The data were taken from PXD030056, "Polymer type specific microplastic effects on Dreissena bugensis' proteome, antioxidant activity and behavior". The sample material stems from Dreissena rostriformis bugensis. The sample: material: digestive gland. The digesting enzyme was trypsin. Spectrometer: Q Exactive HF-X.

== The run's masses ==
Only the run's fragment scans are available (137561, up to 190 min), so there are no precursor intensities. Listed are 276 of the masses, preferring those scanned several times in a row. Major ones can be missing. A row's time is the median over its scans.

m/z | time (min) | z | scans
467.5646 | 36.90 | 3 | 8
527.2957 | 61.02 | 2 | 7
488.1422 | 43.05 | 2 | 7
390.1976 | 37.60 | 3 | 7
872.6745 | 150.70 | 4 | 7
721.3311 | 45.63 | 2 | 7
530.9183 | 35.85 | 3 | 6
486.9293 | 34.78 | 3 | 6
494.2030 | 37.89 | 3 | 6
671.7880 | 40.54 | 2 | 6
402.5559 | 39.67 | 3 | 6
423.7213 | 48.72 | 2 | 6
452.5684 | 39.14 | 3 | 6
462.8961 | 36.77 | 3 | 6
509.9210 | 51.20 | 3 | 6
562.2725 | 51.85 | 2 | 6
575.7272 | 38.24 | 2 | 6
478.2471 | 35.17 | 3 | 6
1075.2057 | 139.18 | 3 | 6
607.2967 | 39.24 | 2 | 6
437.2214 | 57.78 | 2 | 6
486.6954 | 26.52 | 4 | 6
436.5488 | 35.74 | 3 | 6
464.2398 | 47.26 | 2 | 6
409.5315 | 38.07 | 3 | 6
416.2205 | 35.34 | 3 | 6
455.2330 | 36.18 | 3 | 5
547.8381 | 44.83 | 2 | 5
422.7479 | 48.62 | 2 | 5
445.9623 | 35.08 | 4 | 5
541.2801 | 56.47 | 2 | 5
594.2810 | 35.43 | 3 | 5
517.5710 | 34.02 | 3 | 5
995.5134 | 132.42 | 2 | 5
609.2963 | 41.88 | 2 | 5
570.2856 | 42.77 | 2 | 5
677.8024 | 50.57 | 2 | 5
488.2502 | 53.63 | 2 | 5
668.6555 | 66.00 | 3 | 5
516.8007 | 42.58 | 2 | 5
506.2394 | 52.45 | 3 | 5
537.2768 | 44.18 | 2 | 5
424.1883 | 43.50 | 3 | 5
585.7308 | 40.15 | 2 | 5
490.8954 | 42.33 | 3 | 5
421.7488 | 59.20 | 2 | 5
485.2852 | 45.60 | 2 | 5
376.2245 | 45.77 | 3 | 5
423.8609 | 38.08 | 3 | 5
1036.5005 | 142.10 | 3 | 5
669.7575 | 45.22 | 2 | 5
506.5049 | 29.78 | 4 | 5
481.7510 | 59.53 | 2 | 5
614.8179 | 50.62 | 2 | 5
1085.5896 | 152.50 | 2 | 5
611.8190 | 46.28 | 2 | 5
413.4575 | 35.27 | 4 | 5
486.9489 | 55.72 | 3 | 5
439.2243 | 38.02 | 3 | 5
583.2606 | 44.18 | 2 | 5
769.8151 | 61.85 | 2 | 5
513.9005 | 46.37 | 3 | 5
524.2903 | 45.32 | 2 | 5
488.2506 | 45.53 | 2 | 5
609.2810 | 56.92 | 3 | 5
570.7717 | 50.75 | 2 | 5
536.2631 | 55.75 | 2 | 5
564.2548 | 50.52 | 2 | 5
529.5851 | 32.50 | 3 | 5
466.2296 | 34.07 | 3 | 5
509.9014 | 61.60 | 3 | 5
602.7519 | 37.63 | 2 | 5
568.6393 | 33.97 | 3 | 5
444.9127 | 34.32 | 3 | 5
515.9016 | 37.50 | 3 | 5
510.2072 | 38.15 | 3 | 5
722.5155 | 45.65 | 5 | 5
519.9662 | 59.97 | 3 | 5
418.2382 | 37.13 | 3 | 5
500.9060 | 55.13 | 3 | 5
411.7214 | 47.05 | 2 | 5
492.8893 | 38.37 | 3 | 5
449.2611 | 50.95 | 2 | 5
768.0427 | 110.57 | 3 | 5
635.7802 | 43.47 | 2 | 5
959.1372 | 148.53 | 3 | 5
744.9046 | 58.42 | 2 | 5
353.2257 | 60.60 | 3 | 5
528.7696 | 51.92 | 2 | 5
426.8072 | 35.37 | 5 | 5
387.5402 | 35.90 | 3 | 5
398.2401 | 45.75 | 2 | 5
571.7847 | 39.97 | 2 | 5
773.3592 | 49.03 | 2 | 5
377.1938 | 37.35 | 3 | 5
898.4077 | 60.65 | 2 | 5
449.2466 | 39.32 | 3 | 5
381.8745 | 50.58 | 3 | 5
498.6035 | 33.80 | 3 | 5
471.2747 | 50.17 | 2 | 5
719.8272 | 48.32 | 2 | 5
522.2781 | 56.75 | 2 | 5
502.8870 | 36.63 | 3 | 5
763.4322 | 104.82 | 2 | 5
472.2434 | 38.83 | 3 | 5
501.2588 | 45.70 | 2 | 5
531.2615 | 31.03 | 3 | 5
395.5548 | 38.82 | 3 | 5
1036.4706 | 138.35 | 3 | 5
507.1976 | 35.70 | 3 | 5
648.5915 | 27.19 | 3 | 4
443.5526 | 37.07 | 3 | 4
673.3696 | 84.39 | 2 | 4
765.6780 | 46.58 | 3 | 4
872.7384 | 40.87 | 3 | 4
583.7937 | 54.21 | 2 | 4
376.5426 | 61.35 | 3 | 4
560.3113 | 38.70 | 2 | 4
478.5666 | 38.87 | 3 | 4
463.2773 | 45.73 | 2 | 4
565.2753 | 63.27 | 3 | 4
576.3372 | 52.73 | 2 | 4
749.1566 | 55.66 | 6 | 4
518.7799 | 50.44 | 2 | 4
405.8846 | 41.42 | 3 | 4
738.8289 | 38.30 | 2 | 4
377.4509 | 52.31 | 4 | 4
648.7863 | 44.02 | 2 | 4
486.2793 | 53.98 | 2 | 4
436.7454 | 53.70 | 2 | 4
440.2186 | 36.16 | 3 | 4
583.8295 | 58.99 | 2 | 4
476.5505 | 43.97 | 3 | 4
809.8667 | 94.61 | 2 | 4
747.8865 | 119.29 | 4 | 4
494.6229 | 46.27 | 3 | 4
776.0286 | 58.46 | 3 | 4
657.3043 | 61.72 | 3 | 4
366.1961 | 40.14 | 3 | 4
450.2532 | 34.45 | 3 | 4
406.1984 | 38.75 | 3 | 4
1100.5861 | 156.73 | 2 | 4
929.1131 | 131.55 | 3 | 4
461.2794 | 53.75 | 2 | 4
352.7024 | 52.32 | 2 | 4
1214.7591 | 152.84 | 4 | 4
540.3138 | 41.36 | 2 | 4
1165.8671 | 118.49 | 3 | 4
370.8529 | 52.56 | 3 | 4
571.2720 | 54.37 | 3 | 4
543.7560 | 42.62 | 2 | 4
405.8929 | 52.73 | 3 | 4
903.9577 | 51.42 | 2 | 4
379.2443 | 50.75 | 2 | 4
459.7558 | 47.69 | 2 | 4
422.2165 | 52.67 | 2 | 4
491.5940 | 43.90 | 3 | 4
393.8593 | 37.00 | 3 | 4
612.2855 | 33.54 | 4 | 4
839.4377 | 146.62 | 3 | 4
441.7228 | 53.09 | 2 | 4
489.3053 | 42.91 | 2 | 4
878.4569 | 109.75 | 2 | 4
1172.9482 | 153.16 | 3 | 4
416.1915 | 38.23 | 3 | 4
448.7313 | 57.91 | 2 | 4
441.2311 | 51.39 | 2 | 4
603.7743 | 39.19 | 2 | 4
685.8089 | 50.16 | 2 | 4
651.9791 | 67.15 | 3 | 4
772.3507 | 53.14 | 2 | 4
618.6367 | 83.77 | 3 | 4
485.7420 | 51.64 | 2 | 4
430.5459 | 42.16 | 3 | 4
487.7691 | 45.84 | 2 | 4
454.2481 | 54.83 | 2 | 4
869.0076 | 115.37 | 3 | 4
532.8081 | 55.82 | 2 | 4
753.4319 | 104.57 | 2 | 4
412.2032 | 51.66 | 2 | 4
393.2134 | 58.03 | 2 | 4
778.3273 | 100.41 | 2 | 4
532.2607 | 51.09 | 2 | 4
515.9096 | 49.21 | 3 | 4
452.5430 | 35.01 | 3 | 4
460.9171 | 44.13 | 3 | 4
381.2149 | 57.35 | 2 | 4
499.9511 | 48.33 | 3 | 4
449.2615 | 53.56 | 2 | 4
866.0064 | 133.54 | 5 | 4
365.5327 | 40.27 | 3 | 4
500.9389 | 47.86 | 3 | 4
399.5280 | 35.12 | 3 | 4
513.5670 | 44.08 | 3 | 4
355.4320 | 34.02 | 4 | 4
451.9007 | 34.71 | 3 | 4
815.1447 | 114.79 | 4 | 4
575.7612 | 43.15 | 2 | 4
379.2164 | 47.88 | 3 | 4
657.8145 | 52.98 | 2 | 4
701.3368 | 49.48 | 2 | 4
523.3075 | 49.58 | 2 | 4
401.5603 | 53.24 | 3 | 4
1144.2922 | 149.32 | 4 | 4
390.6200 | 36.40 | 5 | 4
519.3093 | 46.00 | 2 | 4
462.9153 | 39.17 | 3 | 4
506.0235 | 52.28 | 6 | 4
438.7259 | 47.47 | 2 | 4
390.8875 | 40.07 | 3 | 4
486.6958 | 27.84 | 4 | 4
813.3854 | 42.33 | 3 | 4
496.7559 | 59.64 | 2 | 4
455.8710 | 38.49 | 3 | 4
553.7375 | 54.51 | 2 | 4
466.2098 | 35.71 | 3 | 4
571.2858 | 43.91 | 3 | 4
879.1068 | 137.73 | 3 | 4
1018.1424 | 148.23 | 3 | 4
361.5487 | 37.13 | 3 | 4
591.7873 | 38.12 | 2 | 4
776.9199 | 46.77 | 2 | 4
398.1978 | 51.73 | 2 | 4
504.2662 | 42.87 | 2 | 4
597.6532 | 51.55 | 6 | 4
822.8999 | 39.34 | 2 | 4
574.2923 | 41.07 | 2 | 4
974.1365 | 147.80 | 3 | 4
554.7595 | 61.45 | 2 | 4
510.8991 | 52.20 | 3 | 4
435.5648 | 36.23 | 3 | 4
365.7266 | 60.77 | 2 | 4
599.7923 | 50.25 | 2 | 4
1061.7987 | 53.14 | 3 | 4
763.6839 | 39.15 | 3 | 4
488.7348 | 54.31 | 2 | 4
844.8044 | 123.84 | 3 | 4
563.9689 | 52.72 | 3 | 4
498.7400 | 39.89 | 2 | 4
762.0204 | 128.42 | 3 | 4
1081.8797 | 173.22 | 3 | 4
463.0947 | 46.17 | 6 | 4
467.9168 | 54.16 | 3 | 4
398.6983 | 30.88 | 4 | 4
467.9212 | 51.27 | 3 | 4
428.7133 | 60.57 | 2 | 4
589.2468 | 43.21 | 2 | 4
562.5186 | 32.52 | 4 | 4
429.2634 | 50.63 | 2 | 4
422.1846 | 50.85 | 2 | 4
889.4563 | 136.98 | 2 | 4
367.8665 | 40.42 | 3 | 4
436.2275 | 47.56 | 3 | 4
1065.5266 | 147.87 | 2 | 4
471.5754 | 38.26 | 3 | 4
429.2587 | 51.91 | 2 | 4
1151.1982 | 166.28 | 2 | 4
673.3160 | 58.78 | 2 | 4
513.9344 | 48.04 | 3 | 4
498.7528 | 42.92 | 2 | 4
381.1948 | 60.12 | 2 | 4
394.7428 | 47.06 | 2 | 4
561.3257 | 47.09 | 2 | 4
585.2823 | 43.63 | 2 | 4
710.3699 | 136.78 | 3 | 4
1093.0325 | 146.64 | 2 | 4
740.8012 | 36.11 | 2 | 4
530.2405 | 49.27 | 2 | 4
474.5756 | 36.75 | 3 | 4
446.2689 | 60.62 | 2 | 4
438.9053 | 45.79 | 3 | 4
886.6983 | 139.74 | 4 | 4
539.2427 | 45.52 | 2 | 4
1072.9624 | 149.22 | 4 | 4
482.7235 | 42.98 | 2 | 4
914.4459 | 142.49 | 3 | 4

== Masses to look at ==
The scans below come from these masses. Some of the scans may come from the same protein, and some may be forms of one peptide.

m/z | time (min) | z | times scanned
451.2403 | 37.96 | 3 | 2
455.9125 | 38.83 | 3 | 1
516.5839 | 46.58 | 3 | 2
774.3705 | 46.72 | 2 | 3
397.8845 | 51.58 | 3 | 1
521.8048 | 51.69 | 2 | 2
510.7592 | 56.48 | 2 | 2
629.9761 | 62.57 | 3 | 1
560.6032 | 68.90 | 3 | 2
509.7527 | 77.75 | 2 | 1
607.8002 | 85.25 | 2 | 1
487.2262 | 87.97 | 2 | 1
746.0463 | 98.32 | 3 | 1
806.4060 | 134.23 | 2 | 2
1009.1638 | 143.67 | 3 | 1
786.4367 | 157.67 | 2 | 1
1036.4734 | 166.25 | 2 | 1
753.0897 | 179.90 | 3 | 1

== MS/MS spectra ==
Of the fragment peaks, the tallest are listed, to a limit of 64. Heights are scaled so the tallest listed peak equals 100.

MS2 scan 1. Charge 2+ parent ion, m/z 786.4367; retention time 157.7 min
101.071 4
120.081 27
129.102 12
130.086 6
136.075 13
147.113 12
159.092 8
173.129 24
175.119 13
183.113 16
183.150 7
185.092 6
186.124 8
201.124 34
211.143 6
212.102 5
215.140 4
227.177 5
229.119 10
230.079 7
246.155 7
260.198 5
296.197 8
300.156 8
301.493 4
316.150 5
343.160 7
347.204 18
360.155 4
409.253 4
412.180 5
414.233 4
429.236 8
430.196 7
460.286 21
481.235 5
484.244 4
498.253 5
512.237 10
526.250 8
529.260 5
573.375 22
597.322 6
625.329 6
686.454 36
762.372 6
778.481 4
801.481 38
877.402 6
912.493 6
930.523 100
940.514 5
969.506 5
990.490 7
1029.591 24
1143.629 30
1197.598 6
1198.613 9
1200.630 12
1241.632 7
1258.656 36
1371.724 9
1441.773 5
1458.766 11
What each peak is:
* 173.13 = a(2)
* 175.12 = y(1)
* 183.11 = b(2)-H2O
* 201.12 = b(2)
* 215.14 = internal LT
* 227.18 = internal LL
* 229.12 = internal LD
* 230.08 = internal DN
* 246.16 = y(2)
* 296.20 = b(3)-H2O
* 316.15 = internal SLD
* 343.16 = internal LDN
* 347.20 = y(3)
* 429.24 = b(4)
* 460.29 = y(4)
* 526.25 = b(5)-NH3
* 573.38 = y(5)
* 625.33 = b(6)-NH3
* 686.45 = y(6)
* 801.48 = y(7)
* 930.52 = y(8)
* 1029.59 = y(9)
* 1143.63 = y(10)
* 1241.63 = y(11)-NH3
* 1258.66 = y(11)
* 1371.72 = y(12)
* 1441.77 = y(13)-NH3
* 1458.77 = y(13)
Best match: ISLDNVEDLLLTAR (more likely than not)

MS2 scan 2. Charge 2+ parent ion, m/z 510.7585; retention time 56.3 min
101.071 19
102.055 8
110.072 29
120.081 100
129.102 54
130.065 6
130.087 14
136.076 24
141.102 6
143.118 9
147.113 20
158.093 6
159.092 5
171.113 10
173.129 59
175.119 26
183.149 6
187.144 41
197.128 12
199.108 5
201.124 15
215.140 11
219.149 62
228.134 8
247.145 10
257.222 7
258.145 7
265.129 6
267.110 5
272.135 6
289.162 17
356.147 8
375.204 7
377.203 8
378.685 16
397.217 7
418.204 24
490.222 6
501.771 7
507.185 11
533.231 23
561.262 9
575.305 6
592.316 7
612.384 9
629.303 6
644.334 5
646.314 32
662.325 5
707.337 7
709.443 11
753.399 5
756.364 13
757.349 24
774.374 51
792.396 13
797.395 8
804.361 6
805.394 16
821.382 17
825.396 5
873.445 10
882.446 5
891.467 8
What each peak is:
* 101.07 = imm Q
* 102.06 = imm E
* 120.08 = imm F
* 158.09 = y(1)-NH3
* 175.12 = y(1)
* 219.15 = a(2)
* 228.13 = internal VQ
* 247.15 = b(2)
* 272.14 = y(2)-NH3
* 289.16 = y(2)
* 375.20 = b(3)
* 378.69 = y(6)-H2O(2+)
* 418.20 = y(3)
* 533.23 = y(4)
* 646.31 = y(5)
* 756.36 = y(6)-H2O
* 757.35 = y(6)-NH3
* 774.37 = y(6)
* 873.45 = y(7)
Best match: FVQLDENR (almost certain)
Protein: Cytosolic purine 5'-nucleotidase (DPMN_164379, A0A9D4IW24, Dreissena polymorpha)

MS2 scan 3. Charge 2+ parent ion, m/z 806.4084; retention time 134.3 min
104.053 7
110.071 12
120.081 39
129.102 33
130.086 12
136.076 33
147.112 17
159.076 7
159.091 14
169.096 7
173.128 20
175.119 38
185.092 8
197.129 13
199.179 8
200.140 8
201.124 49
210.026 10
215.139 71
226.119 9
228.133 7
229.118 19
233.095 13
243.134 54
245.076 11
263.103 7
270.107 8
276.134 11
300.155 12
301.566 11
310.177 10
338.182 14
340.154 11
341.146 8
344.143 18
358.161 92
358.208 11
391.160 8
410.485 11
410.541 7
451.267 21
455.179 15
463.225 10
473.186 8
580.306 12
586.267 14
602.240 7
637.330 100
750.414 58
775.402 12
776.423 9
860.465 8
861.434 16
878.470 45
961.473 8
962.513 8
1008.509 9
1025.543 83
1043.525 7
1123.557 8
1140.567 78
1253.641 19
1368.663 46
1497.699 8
What each peak is:
* 120.08 = imm F
* 136.08 = imm Y
* 175.12 = y(1)
* 201.12 = internal DL-CO
* 215.14 = a(2)
* 229.12 = internal DL
* 243.13 = b(2)
* 245.08 = internal ED
* 263.10 = internal DF
* 276.13 = internal FQ
* 300.16 = internal IGE
* 338.18 = y(2)
* 340.15 = b(3)-H2O
* 344.14 = internal DLD
* 358.16 = b(3)
* 391.16 = internal DFQ
* 451.27 = y(3)
* 473.19 = internal EDLD
* 580.31 = y(4)
* 586.27 = b(5)
* 637.33 = y(5)
* 750.41 = y(6)
* 860.47 = y(7)-H2O
* 861.43 = y(7)-NH3
* 878.47 = y(7)
* 1008.51 = y(8)-NH3
* 1025.54 = y(8)
* 1123.56 = y(9)-NH3
* 1140.57 = y(9)
* 1253.64 = y(10)
* 1368.66 = y(11)
* 1497.70 = y(12)
Best match: LEDLDFQIGELYR selected as M+1 (almost certain)
Protein: Cytosolic purine 5'-nucleotidase (DPMN_164379, A0A9D4IW24, Dreissena polymorpha)

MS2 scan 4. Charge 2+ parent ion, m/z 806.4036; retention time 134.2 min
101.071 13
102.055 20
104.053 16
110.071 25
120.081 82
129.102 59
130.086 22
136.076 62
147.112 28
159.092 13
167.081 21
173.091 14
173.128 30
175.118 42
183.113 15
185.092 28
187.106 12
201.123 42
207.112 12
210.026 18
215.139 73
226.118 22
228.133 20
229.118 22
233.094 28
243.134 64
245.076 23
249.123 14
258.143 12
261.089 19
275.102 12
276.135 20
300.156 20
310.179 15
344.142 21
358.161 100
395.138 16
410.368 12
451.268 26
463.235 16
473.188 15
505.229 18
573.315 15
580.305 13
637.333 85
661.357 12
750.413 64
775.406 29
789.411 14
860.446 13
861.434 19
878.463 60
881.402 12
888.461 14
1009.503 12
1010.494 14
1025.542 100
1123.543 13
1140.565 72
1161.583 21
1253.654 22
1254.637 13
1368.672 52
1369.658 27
What each peak is:
* 101.07 = imm Q
* 102.06 = imm E
* 120.08 = imm F
* 136.08 = imm Y
* 175.12 = y(1)
* 201.12 = internal DL-CO
* 215.14 = a(2)
* 229.12 = internal DL
* 243.13 = b(2)
* 245.08 = internal ED
* 276.14 = internal FQ
* 300.16 = internal IGE
* 344.14 = internal DLD
* 358.16 = b(3)
* 451.27 = y(3)
* 473.19 = internal EDLD
* 580.31 = y(4)
* 637.33 = y(5)
* 750.41 = y(6)
* 861.43 = y(7)-NH3
* 878.46 = y(7)
* 1025.54 = y(8)
* 1123.54 = y(9)-NH3
* 1140.57 = y(9)
* 1253.65 = y(10)
* 1368.67 = y(11)
Best match: LEDLDFQIGELYR selected as M+1 (almost certain)
Protein: Cytosolic purine 5'-nucleotidase (DPMN_164379, A0A9D4IW24, Dreissena polymorpha)

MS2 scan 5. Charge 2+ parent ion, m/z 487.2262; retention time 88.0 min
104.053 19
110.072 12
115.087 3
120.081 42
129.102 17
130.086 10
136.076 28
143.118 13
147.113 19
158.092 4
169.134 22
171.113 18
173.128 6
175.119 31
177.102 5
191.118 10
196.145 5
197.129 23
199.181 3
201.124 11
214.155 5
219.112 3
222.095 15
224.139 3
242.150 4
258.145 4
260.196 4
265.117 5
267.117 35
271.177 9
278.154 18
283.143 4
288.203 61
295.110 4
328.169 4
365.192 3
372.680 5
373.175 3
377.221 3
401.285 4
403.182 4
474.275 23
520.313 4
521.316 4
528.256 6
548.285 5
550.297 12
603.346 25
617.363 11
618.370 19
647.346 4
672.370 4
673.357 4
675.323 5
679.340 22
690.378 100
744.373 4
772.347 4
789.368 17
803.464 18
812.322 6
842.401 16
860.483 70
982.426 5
What each peak is:
* 104.05 = imm M
* 120.08 = imm F
* 136.08 = imm Y
* 158.09 = y(1)-NH3
* 175.12 = y(1)
* 267.12 = a(2)
* 271.18 = y(2)-NH3
* 288.20 = y(2)
* 295.11 = b(2)
* 550.30 = y(4)
* 679.34 = y(5)
* 842.40 = y(6)
Best match: MYEFDIR (almost certain)
Protein: Sulfatase N-terminal domain-containing protein (DPMN_001133, A0A9D4MJI1, Dreissena polymorpha)

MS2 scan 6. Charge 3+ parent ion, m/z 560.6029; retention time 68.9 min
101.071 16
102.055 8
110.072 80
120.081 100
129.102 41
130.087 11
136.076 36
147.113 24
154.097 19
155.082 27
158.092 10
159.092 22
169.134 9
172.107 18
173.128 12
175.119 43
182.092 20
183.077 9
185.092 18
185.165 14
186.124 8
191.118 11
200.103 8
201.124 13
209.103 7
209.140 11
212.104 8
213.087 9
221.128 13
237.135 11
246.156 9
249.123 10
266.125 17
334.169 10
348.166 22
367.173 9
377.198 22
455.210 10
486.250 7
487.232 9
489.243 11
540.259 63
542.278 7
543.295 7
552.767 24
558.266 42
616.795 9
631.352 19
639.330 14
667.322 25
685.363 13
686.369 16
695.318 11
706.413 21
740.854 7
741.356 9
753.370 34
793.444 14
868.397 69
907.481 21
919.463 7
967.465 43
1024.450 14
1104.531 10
What each peak is:
* 101.07 = a(1)
* 110.07 = imm H
* 120.08 = imm F
* 136.08 = imm Y
* 158.09 = y(1)-NH3
* 172.11 = a(2)
* 175.12 = y(1)
* 182.09 = b(2)-H2O
* 183.08 = b(2)-NH3
* 200.10 = b(2)
* 209.10 = internal AH
* 209.14 = internal HV-CO
* 221.13 = internal FT-CO
* 237.14 = internal HV
* 246.16 = y(2)
* 249.12 = internal FT
* 266.13 = internal GAH
* 348.17 = b(7)-H2O(2+)
* 367.17 = internal TGAH
* 377.20 = y(3)
* 455.21 = b(9)-H2O(2+)
* 487.23 = b(5)-H2O
* 540.26 = y(4)
* 552.77 = y(9)(2+)
* 558.27 = b(6)-H2O
* 616.80 = y(11)(2+)
* 639.33 = y(5)
* 667.32 = y(12)(2+)
* 695.32 = b(7)-H2O
* 740.85 = y(13)(2+)
* 741.36 = y(13)(2+) M+1
* 753.37 = y(6)
* 868.40 = y(7)
* 967.47 = y(8)
* 1024.45 = b(10)-NH3
* 1104.53 = y(9)
Best match: QAFTGAHVDNVYMAR (almost certain)
Protein: Uncharacterized protein (DPMN_055375, A0A9D4CRJ1, Dreissena polymorpha)

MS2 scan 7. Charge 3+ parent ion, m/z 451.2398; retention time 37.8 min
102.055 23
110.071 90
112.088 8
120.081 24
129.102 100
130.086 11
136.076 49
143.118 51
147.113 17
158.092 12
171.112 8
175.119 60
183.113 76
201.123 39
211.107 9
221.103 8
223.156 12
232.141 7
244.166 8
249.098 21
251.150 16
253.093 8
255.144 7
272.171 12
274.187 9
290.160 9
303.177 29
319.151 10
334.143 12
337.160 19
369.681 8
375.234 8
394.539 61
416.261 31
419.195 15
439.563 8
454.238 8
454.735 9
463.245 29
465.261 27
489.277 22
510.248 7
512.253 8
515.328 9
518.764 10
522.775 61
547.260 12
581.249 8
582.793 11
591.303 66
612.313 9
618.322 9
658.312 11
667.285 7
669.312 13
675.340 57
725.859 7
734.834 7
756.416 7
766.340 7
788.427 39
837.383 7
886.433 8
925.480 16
What each peak is:
* 102.06 = imm E
* 110.07 = imm H
* 112.09 = imm R-NH3
* 143.12 = a(2)
* 158.09 = y(1)-NH3
* 171.11 = b(2)
* 175.12 = y(1)
* 232.14 = y(2)
* 290.16 = b(3)-H2O
* 303.18 = y(3)
* 394.54 = y(10)(3+)
* 416.26 = y(4)
* 419.20 = b(7)(2+)
* 465.26 = y(8)(2+)
* 515.33 = y(5)
* 522.78 = y(9)(2+)
* 582.79 = y(10)-NH3(2+)
* 591.30 = y(10)(2+)
* 837.38 = b(7)
Best match: GLHDREEVLAGR (almost certain)
Protein: Uncharacterized protein (DPMN_055375, A0A9D4CRJ1, Dreissena polymorpha)

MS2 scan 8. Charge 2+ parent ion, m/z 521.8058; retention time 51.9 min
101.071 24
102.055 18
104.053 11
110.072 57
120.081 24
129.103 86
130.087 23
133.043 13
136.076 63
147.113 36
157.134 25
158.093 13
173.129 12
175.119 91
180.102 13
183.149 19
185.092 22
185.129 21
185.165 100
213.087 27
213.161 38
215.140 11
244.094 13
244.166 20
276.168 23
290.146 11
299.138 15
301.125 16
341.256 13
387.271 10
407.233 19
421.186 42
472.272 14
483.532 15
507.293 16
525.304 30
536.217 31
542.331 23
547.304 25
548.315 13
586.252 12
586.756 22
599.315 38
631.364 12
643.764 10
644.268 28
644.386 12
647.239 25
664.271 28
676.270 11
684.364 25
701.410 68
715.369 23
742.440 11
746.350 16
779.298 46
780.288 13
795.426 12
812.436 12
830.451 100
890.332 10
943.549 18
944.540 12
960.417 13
What each peak is:
* 102.06 = imm E
* 120.08 = imm F
* 129.10 = y(1)-H2O
* 130.09 = y(1)-NH3
* 147.11 = y(1)
* 185.17 = a(2)
* 213.16 = b(2)
* 472.27 = y(8)(2+)
* 644.39 = y(5)
* 701.41 = y(6)
* 812.44 = y(7)-H2O
* 830.45 = y(7)
* 943.55 = y(8)
Best match: VLEGPRPFK (highly likely)
Protein: Uncharacterized protein (DPMN_055375, A0A9D4CRJ1, Dreissena polymorpha)

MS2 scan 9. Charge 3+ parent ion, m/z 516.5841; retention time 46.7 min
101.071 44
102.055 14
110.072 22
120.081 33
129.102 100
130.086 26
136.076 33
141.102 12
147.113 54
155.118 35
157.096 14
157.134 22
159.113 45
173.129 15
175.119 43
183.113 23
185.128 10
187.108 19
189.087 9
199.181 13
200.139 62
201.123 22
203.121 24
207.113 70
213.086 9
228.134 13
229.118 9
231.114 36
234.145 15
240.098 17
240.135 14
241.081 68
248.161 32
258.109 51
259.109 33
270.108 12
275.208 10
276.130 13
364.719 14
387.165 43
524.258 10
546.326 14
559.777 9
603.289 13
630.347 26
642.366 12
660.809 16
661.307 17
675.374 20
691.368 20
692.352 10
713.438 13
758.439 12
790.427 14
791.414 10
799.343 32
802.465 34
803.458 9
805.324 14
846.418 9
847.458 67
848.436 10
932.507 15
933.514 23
What each peak is:
* 102.06 = imm E
* 129.10 = y(1)-H2O
* 130.09 = y(1)-NH3
* 147.11 = y(1)
* 200.14 = a(2)
* 228.13 = b(2)
* 248.16 = y(2)
* 524.26 = y(9)(2+)
* 559.78 = y(10)(2+)
* 603.29 = y(11)(2+)
* 630.35 = y(6)
* 660.81 = y(12)(2+)
* 661.31 = y(12)(2+) M+1
* 758.44 = y(7)
Best match: NLDSAC[Carbamidomethyl]EKGPDITK (almost certain)
Protein: Cytosolic purine 5'-nucleotidase (DPMN_164379, A0A9D4IW24, Dreissena polymorpha)

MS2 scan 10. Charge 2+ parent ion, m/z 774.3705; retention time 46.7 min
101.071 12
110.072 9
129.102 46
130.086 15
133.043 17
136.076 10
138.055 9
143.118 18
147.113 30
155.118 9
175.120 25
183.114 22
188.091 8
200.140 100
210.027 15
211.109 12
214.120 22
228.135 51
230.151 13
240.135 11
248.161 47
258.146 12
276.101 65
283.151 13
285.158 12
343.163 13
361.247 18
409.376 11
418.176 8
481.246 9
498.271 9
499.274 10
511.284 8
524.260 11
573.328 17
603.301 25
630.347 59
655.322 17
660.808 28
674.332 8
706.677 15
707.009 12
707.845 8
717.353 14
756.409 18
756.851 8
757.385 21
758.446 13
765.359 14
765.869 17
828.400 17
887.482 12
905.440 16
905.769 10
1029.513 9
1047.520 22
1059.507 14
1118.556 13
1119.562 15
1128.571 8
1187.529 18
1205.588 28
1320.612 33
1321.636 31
Same neutral mass as scan 9, in a different charge state and at about the same time. The peaks in common include scan 9's b(2), y(1), y(2), y(6), y(7), y(9)(2+), y(11)(2+) and y(12)(2+).
What each peak is:
* 129.10 = y(1)-H2O
* 130.09 = y(1)-NH3
* 133.04 = imm C(cam)
* 147.11 = y(1)
* 200.14 = a(2)
* 211.11 = b(2)-NH3
* 228.14 = b(2)
* 230.15 = y(2)-H2O
* 240.14 = internal EK-H2O
* 248.16 = y(2)
* 258.15 = internal EK
* 343.16 = b(3)
* 361.25 = y(3)
* 418.18 = internal C[Carbamidomethyl]EK
* 524.26 = y(9)(2+)
* 573.33 = y(5)
* 603.30 = y(11)(2+)
* 630.35 = y(6)
* 660.81 = y(12)(2+)
* 717.35 = y(13)(2+)
* 758.45 = y(7)
* 765.36 = prec-H2O(2+)
* 765.87 = prec-NH3(2+)
* 887.48 = y(8)
* 1029.51 = y(9)-H2O
* 1047.52 = y(9)
* 1118.56 = y(10)
* 1119.56 = y(10) M+1
* 1205.59 = y(11)
* 1320.61 = y(12)
Best match: NLDSAC[Carbamidomethyl]EKGPDITK (almost certain)
Protein: Cytosolic purine 5'-nucleotidase (DPMN_164379, A0A9D4IW24, Dreissena polymorpha)

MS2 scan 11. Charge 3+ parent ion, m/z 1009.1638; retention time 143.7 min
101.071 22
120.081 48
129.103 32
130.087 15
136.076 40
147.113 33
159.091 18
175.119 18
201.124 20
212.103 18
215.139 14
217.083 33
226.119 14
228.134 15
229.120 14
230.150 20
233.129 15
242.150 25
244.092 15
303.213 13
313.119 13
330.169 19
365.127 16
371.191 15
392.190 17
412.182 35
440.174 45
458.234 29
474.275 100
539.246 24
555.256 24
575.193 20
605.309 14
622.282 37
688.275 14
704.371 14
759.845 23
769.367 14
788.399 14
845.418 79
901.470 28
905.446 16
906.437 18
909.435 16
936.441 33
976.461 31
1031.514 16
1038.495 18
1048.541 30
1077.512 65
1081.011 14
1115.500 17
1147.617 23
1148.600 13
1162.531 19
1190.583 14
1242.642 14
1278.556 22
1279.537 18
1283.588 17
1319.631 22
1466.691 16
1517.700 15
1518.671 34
What each peak is:
* 101.07 = imm Q
* 120.08 = imm F
* 129.10 = y(1)-H2O
* 130.09 = y(1)-NH3
* 147.11 = y(1)
* 412.18 = internal GQEP
* 474.28 = y(4)
* 605.31 = internal PNFVF
* 788.40 = y(7)
* 845.42 = y(8)
* 901.47 = b(8)
* 909.44 = b(16)-NH3(2+)
* 976.46 = y(9)
* 1031.51 = b(9)-NH3
* 1048.54 = b(9)
* 1077.51 = y(10)
* 1147.62 = b(10)
* 1190.58 = y(11)
Best match: DVTKPNFVFVLTDDQDITMGGQEPMVK selected as M+1 (highly likely)
Protein: Sulfatase N-terminal domain-containing protein (DPMN_001133, A0A9D4MJI1, Dreissena polymorpha)

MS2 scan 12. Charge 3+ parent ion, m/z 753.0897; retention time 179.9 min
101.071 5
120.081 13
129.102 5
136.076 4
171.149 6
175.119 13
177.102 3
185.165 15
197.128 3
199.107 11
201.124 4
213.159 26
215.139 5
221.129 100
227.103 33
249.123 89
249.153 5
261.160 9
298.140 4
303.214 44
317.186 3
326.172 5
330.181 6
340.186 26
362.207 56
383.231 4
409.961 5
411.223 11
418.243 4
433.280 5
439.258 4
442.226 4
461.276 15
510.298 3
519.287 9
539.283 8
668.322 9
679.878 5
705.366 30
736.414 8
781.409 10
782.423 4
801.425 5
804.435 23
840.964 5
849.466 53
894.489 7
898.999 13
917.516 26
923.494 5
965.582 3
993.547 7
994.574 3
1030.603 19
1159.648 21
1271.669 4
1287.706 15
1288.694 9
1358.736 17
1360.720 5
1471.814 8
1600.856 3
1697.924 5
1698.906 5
What each peak is:
* 101.07 = imm Q
* 120.08 = imm F
* 175.12 = y(1)
* 185.17 = internal LV-CO
* 197.13 = internal VP
* 199.11 = internal PE-CO
* 213.16 = internal LV
* 221.13 = a(2)
* 227.10 = internal PE
* 249.12 = b(2)
* 261.16 = internal FL
* 303.21 = y(2)
* 326.17 = internal VPE
* 340.19 = internal PEL
* 362.21 = b(3)
* 411.22 = internal PELA
* 418.24 = y(3)
* 433.28 = a(4)
* 439.26 = internal VPEL
* 442.23 = internal ELAQ
* 461.28 = b(4)
* 519.29 = y(4)
* 539.28 = internal PELAQ
* 668.32 = internal PELAQE
* 679.88 = y(11)(2+)
* 705.37 = y(5)
* 736.41 = y(12)(2+)
* 804.44 = y(6)
* 849.47 = y(14)(2+)
* 899.00 = y(15)(2+)
* 917.52 = y(7)
* 1030.60 = y(8)
* 1159.65 = y(9)
* 1287.71 = y(10)
* 1358.74 = y(11)
* 1471.81 = y(12)
* 1600.86 = y(13)
* 1697.92 = y(14)
Best match: TFLVVPELAQELLVWTDKR (almost certain)
Protein: Cytosolic purine 5'-nucleotidase (DPMN_164379, A0A9D4IW24, Dreissena polymorpha)

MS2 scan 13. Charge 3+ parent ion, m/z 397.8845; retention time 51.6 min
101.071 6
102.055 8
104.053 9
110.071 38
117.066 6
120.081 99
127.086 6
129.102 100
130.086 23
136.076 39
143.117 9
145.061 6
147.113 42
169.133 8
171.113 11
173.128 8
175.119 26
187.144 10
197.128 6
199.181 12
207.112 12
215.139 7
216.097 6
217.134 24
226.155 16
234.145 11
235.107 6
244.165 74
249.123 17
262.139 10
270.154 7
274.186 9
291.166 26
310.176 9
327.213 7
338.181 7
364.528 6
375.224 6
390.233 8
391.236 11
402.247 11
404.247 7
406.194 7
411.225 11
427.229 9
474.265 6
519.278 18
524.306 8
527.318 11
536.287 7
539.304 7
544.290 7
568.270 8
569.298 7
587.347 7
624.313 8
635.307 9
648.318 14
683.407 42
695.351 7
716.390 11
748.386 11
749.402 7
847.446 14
What each peak is:
* 101.07 = imm Q
* 102.06 = imm E
* 120.08 = imm F
* 129.10 = y(1)-H2O
* 130.09 = y(1)-NH3
* 147.11 = y(1)
* 169.13 = a(2)
* 197.13 = b(2)
* 262.14 = y(2)
* 364.53 = y(9)(3+)
* 390.23 = y(3)
* 847.45 = y(7)
Best match: VPFSQEIKDK selected as M+1 (more likely than not)
Protein: Phosphatidylinositol 4-kinase type 2 (DPMN_165679, A0A9D4EX97, Dreissena polymorpha), if the peptide is right

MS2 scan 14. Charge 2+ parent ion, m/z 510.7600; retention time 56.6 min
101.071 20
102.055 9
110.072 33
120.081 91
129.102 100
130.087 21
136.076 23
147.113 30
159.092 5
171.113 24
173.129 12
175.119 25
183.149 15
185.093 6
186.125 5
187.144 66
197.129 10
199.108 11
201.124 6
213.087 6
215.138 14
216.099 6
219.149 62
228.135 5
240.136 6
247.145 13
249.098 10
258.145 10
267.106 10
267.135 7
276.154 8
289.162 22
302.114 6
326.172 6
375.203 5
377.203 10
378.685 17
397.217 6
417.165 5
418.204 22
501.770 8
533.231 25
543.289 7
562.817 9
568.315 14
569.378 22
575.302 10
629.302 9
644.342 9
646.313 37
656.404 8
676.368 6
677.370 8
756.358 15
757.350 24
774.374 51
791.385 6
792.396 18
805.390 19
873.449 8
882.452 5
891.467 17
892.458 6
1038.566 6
The same precursor as scan 2 and at about the same time. Recurring here: that scan's b(3), y(1), y(2), y(3), y(4), y(5), y(6) and y(7).
What each peak is:
* 101.07 = imm Q
* 102.06 = imm E
* 120.08 = imm F
* 175.12 = y(1)
* 219.15 = a(2)
* 247.15 = b(2)
* 289.16 = y(2)
* 375.20 = b(3)
* 378.69 = y(6)-H2O(2+)
* 418.20 = y(3)
* 533.23 = y(4)
* 646.31 = y(5)
* 756.36 = y(6)-H2O
* 757.35 = y(6)-NH3
* 774.37 = y(6)
* 873.45 = y(7)
Best match: FVQLDENR (almost certain)
Protein: Cytosolic purine 5'-nucleotidase (DPMN_164379, A0A9D4IW24, Dreissena polymorpha)

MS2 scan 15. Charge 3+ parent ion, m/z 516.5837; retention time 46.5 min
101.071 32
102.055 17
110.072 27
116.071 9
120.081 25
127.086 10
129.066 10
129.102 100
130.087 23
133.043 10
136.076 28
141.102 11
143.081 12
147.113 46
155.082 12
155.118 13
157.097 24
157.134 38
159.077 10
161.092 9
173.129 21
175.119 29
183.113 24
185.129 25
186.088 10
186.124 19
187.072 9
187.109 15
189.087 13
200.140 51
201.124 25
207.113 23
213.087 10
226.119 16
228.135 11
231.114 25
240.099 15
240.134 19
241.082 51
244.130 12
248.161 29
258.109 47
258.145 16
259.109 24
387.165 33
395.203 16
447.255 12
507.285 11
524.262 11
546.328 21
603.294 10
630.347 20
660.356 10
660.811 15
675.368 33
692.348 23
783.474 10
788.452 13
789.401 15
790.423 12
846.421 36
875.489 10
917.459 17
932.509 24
The same precursor as scan 9 and at about the same time. The peaks in common include that scan's b(2), y(1), y(2), y(6), y(9)(2+), y(11)(2+) and y(12)(2+).
What each peak is:
* 102.06 = imm E
* 116.07 = y(2)-NH3(2+)
* 129.10 = y(1)-H2O
* 130.09 = y(1)-NH3
* 133.04 = imm C(cam)
* 147.11 = y(1)
* 200.14 = a(2)
* 228.14 = b(2)
* 248.16 = y(2)
* 524.26 = y(9)(2+)
* 603.29 = y(11)(2+)
* 630.35 = y(6)
* 660.81 = y(12)(2+)
Best match: NLDSAC[Carbamidomethyl]EKGPDITK (highly likely)
Protein: Cytosolic purine 5'-nucleotidase (DPMN_164379, A0A9D4IW24, Dreissena polymorpha)
Looks chimeric with: VGSLEVAQTK (2+, m/z 516.29): b(2) 157.10, b(3) 244.13, y(4) 447.26, y(5) 546.33, y(6) 675.37, y(7) 788.45, y(8) 875.49, y(9) 932.51

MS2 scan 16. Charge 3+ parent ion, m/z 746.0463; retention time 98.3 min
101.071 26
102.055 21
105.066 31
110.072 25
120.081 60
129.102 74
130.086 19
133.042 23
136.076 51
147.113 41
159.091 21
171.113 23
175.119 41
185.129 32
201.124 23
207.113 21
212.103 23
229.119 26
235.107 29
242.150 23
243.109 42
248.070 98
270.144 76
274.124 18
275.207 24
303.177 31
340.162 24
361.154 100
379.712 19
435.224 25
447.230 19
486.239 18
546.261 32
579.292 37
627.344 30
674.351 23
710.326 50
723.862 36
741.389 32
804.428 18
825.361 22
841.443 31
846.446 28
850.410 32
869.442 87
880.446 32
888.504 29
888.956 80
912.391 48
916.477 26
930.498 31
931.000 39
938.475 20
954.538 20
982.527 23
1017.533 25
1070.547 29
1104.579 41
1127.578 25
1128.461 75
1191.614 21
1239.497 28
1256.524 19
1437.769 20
What each peak is:
* 101.07 = imm Q
* 102.06 = imm E
* 129.10 = y(1)-H2O
* 130.09 = y(1)-NH3
* 133.04 = imm C(cam)
* 136.08 = imm Y
* 147.11 = y(1)
* 248.07 = b(2)
* 275.21 = y(2)
* 340.16 = internal PNQ
* 361.15 = b(3)
* 880.45 = y(17)-NH3(2+)
* 888.50 = y(9)
* 888.96 = y(17)(2+)
* 1104.58 = y(11)
* 1437.77 = y(14)
Best match: SC[Carbamidomethyl]LVPNQGYLSEAGASLVDKK (highly likely)
Protein: Phosphatidylinositol 4-kinase type 2 (DPMN_165679, A0A9D4EX97, Dreissena polymorpha)

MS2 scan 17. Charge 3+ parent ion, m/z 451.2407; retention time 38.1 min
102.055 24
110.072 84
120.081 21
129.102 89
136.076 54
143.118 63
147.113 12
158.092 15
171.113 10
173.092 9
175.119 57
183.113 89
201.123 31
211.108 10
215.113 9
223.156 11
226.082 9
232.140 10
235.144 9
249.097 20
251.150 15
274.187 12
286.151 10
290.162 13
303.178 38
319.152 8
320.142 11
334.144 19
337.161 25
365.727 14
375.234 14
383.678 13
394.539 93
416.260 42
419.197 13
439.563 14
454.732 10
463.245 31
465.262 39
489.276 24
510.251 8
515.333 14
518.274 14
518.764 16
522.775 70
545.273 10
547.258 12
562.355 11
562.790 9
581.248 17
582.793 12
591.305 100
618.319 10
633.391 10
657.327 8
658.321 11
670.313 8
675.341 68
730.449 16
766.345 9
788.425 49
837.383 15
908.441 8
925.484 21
Same precursor as scan 7 and at about the same time. The peaks in common include that scan's y(2), y(3), y(4), y(5), y(8)(2+), y(9)(2+), y(10)(2+) and y(10)(3+).
What each peak is:
* 102.06 = imm E
* 110.07 = imm H
* 143.12 = a(2)
* 158.09 = y(1)-NH3
* 171.11 = b(2)
* 175.12 = y(1)
* 215.11 = y(2)-NH3
* 232.14 = y(2)
* 286.15 = y(3)-NH3
* 290.16 = b(3)-H2O
* 303.18 = y(3)
* 394.54 = y(10)(3+)
* 416.26 = y(4)
* 419.20 = b(7)(2+)
* 465.26 = y(8)(2+)
* 515.33 = y(5)
* 522.78 = y(9)(2+)
* 582.79 = y(10)-NH3(2+)
* 591.31 = y(10)(2+)
* 837.38 = b(7)
Best match: GLHDREEVLAGR (almost certain)
Protein: Uncharacterized protein (DPMN_055375, A0A9D4CRJ1, Dreissena polymorpha)

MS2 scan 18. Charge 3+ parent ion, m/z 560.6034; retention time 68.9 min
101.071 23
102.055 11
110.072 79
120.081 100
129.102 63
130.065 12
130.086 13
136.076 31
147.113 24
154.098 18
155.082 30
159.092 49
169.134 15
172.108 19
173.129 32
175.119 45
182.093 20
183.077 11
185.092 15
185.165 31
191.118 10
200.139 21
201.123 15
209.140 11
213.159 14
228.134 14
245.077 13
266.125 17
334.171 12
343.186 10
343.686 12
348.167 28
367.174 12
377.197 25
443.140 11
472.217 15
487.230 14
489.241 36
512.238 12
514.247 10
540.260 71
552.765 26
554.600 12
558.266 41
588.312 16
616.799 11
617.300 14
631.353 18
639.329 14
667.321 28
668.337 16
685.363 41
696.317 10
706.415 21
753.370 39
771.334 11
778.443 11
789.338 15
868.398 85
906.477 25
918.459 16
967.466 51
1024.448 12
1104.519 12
Same precursor as scan 6 and at about the same time. Shared peaks include scan 6's y(5), y(6), y(7), y(8), y(9), y(9)(2+), y(11)(2+) and y(12)(2+).
What each peak is:
* 101.07 = a(1)
* 110.07 = imm H
* 120.08 = imm F
* 136.08 = imm Y
* 172.11 = a(2)
* 175.12 = y(1)
* 182.09 = b(2)-H2O
* 183.08 = b(2)-NH3
* 266.13 = internal GAH
* 348.17 = b(7)-H2O(2+)
* 367.17 = internal TGAH
* 377.20 = y(3)
* 487.23 = b(5)-H2O
* 512.24 = b(10)-H2O(2+)
* 540.26 = y(4)
* 552.77 = y(9)(2+)
* 554.60 = prec-H2O(3+)
* 558.27 = b(6)-H2O
* 616.80 = y(11)(2+)
* 617.30 = y(11)(2+) M+1
* 639.33 = y(5)
* 667.32 = y(12)(2+)
* 696.32 = b(7)-NH3
* 753.37 = y(6)
* 868.40 = y(7)
* 967.47 = y(8)
* 1024.45 = b(10)-NH3
* 1104.52 = y(9)
Best match: QAFTGAHVDNVYMAR (almost certain)
Protein: Uncharacterized protein (DPMN_055375, A0A9D4CRJ1, Dreissena polymorpha)

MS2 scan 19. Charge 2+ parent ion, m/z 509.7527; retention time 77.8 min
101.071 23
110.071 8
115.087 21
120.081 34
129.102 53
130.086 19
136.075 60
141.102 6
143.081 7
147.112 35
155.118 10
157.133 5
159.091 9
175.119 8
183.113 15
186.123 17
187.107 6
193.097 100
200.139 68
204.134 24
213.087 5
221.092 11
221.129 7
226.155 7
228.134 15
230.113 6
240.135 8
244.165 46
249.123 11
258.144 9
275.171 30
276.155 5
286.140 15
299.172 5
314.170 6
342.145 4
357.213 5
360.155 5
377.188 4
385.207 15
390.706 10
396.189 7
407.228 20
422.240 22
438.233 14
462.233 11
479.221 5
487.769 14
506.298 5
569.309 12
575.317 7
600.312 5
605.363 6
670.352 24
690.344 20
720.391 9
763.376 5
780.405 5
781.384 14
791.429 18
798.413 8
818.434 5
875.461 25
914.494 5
What each peak is:
* 101.07 = imm Q
* 120.08 = imm F
* 129.10 = y(1)-H2O
* 130.09 = y(1)-NH3
* 136.08 = imm Y
* 147.11 = y(1)
* 186.12 = y(2)-H2O
* 187.11 = y(2)-NH3
* 193.10 = a(2)
* 204.13 = y(2)
* 221.09 = b(2)
* 221.13 = internal TF-CO
* 230.11 = internal QT
* 249.12 = internal TF
* 258.14 = y(3)-NH3
* 275.17 = y(3)
* 390.71 = y(7)-H2O(2+)
* 396.19 = internal TFF
* 422.24 = y(4)
* 569.31 = y(5)
* 670.35 = y(6)
* 780.41 = y(7)-H2O
* 781.38 = y(7)-NH3
* 798.41 = y(7)
Best match: GYQTFFAGK (almost certain)
Protein: Sulfatase N-terminal domain-containing protein (DPMN_001133, A0A9D4MJI1, Dreissena polymorpha)

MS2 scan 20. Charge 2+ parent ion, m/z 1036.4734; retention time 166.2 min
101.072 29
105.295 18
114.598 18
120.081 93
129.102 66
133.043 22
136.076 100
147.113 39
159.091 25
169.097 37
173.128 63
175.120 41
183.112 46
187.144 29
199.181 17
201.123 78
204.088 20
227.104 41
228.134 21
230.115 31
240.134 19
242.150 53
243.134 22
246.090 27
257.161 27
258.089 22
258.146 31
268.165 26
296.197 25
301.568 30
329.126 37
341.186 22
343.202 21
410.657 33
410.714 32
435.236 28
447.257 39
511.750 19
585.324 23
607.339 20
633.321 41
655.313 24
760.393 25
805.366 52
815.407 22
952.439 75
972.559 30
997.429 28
What each peak is: nothing assigned
Best match: unidentified

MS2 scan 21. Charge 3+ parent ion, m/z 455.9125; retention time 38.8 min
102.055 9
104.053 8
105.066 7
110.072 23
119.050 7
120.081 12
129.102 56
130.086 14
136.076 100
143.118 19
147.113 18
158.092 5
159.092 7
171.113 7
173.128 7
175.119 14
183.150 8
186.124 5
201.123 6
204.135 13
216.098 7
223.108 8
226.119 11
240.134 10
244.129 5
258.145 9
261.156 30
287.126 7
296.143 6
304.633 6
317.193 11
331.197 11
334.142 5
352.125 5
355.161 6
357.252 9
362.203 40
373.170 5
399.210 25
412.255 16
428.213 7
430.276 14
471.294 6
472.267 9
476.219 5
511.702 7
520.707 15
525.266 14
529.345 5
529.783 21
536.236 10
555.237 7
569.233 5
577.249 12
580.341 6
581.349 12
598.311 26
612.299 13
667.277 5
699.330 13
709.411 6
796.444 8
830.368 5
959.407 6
What each peak is: nothing assigned
Best match: no reliable match

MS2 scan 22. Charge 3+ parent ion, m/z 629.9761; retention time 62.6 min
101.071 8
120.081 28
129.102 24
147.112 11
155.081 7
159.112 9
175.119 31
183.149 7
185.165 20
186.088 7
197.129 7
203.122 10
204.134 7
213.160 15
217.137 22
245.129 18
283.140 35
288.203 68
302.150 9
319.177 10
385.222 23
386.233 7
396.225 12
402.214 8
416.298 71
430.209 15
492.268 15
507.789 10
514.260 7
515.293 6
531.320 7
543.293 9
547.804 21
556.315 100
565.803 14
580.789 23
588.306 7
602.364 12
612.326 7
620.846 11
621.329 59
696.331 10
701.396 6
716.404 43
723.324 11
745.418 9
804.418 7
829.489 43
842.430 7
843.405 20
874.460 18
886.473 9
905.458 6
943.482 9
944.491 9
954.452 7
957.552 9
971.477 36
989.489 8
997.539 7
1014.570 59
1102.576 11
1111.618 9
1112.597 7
What each peak is:
* 129.10 = y(1)-H2O
* 147.11 = y(1)
* 185.17 = a(2)
* 204.13 = y(2)
* 213.16 = b(2)
* 723.32 = y(15)(2+)
* 804.42 = y(8)
* 905.46 = y(9)
Best match: IVMVSGGDSHTAALSEEGK (highly likely)
Protein: RCC1-like domain-containing protein (DPMN_131569, A0A9D4H788, Dreissena polymorpha)
Looks chimeric with: FPGQLNADLRK (2+, m/z 629.85): b(2) 245.13, b(3) 302.15, y(3) 416.30, b(4) 430.21, b(5) 543.29, y(5) 602.36, y(6) 716.40, y(7) 829.49, y(8) 957.55, y(9) 1014.57, y(10) 1111.62

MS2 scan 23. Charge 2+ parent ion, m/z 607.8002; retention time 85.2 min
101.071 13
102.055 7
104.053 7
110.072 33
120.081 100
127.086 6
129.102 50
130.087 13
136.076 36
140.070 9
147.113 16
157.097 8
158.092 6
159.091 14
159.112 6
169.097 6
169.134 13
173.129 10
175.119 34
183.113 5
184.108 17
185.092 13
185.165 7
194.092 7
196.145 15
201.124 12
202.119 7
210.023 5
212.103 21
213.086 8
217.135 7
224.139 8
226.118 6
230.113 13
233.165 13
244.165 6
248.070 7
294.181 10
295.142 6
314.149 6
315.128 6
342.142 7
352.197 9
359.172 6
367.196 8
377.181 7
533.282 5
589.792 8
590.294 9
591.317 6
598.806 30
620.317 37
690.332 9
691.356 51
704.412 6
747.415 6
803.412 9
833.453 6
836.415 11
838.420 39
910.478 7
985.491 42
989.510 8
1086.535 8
What each peak is:
* 101.07 = a(1)
* 104.05 = imm M
* 120.08 = imm F
* 158.09 = y(1)-NH3
* 175.12 = y(1)
* 202.12 = a(2)
* 212.10 = b(2)-H2O
* 213.09 = b(2)-NH3
* 230.11 = b(2)
* 295.14 = internal FF
* 359.17 = b(3)-H2O
* 377.18 = b(3)
* 533.28 = y(4)
* 598.81 = prec-H2O(2+)
* 620.32 = y(5)
* 691.36 = y(6)
* 838.42 = y(7)
* 985.49 = y(8)
* 1086.54 = y(9)
Best match: QTFFASQVMR (almost certain)
Protein: Cytosolic purine 5'-nucleotidase (DPMN_164379, A0A9D4IW24, Dreissena polymorpha)

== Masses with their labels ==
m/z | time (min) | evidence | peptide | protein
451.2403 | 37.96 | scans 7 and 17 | GLHDREEVLAGR | Uncharacterized protein (A0A9D4CRJ1)
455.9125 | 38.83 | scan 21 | unlabelled | -
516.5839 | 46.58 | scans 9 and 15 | NLDSAC[Carbamidomethyl]EKGPDITK | Cytosolic purine 5'-nucleotidase (A0A9D4IW24)
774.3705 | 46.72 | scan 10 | NLDSAC[Carbamidomethyl]EKGPDITK | Cytosolic purine 5'-nucleotidase (A0A9D4IW24)
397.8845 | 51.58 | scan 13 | VPFSQEIKDK selected as M+1 (uncertain) | Phosphatidylinositol 4-kinase type 2 (A0A9D4EX97), if the peptide is right
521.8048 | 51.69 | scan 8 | VLEGPRPFK | Uncharacterized protein (A0A9D4CRJ1)
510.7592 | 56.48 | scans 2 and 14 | FVQLDENR | Cytosolic purine 5'-nucleotidase (A0A9D4IW24)
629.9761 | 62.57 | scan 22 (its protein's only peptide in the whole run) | IVMVSGGDSHTAALSEEGK | RCC1-like domain-containing protein (A0A9D4H788) (rests on one peptide)
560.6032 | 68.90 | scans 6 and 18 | QAFTGAHVDNVYMAR | Uncharacterized protein (A0A9D4CRJ1)
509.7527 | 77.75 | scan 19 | GYQTFFAGK | Sulfatase N-terminal domain-containing protein (A0A9D4MJI1)
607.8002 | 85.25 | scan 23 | QTFFASQVMR | Cytosolic purine 5'-nucleotidase (A0A9D4IW24)
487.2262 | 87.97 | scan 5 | MYEFDIR | Sulfatase N-terminal domain-containing protein (A0A9D4MJI1)
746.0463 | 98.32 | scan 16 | SC[Carbamidomethyl]LVPNQGYLSEAGASLVDKK | Phosphatidylinositol 4-kinase type 2 (A0A9D4EX97)
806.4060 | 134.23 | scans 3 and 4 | LEDLDFQIGELYR selected as M+1 | Cytosolic purine 5'-nucleotidase (A0A9D4IW24)
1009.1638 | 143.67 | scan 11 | DVTKPNFVFVLTDDQDITMGGQEPMVK selected as M+1 | Sulfatase N-terminal domain-containing protein (A0A9D4MJI1)
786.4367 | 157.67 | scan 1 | ISLDNVEDLLLTAR (uncertain) | -
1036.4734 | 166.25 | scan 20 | unlabelled | -
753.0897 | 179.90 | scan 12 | TFLVVPELAQELLVWTDKR | Cytosolic purine 5'-nucleotidase (A0A9D4IW24)

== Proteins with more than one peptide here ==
- Scans 2, 3, 4, 9, 10, 12, 14, 15 and 23: 5 peptides of Cytosolic purine 5'-nucleotidase (DPMN_164379, A0A9D4IW24, Dreissena polymorpha). These scans cover residues 11-18, 237-255, 261-287 and 316-325 of its 434 residues.
- Scans 5, 11 and 19: 3 peptides of Sulfatase N-terminal domain-containing protein (DPMN_001133, A0A9D4MJI1, Dreissena polymorpha). These scans cover residues 23-49, 119-127 and 321-327 of its 510 residues.
- Scans 6, 7, 8, 17 and 18: 3 peptides of Uncharacterized protein (DPMN_055375, A0A9D4CRJ1, Dreissena polymorpha). These scans cover residues 58-69, 122-130 and 154-168 of its 201 residues.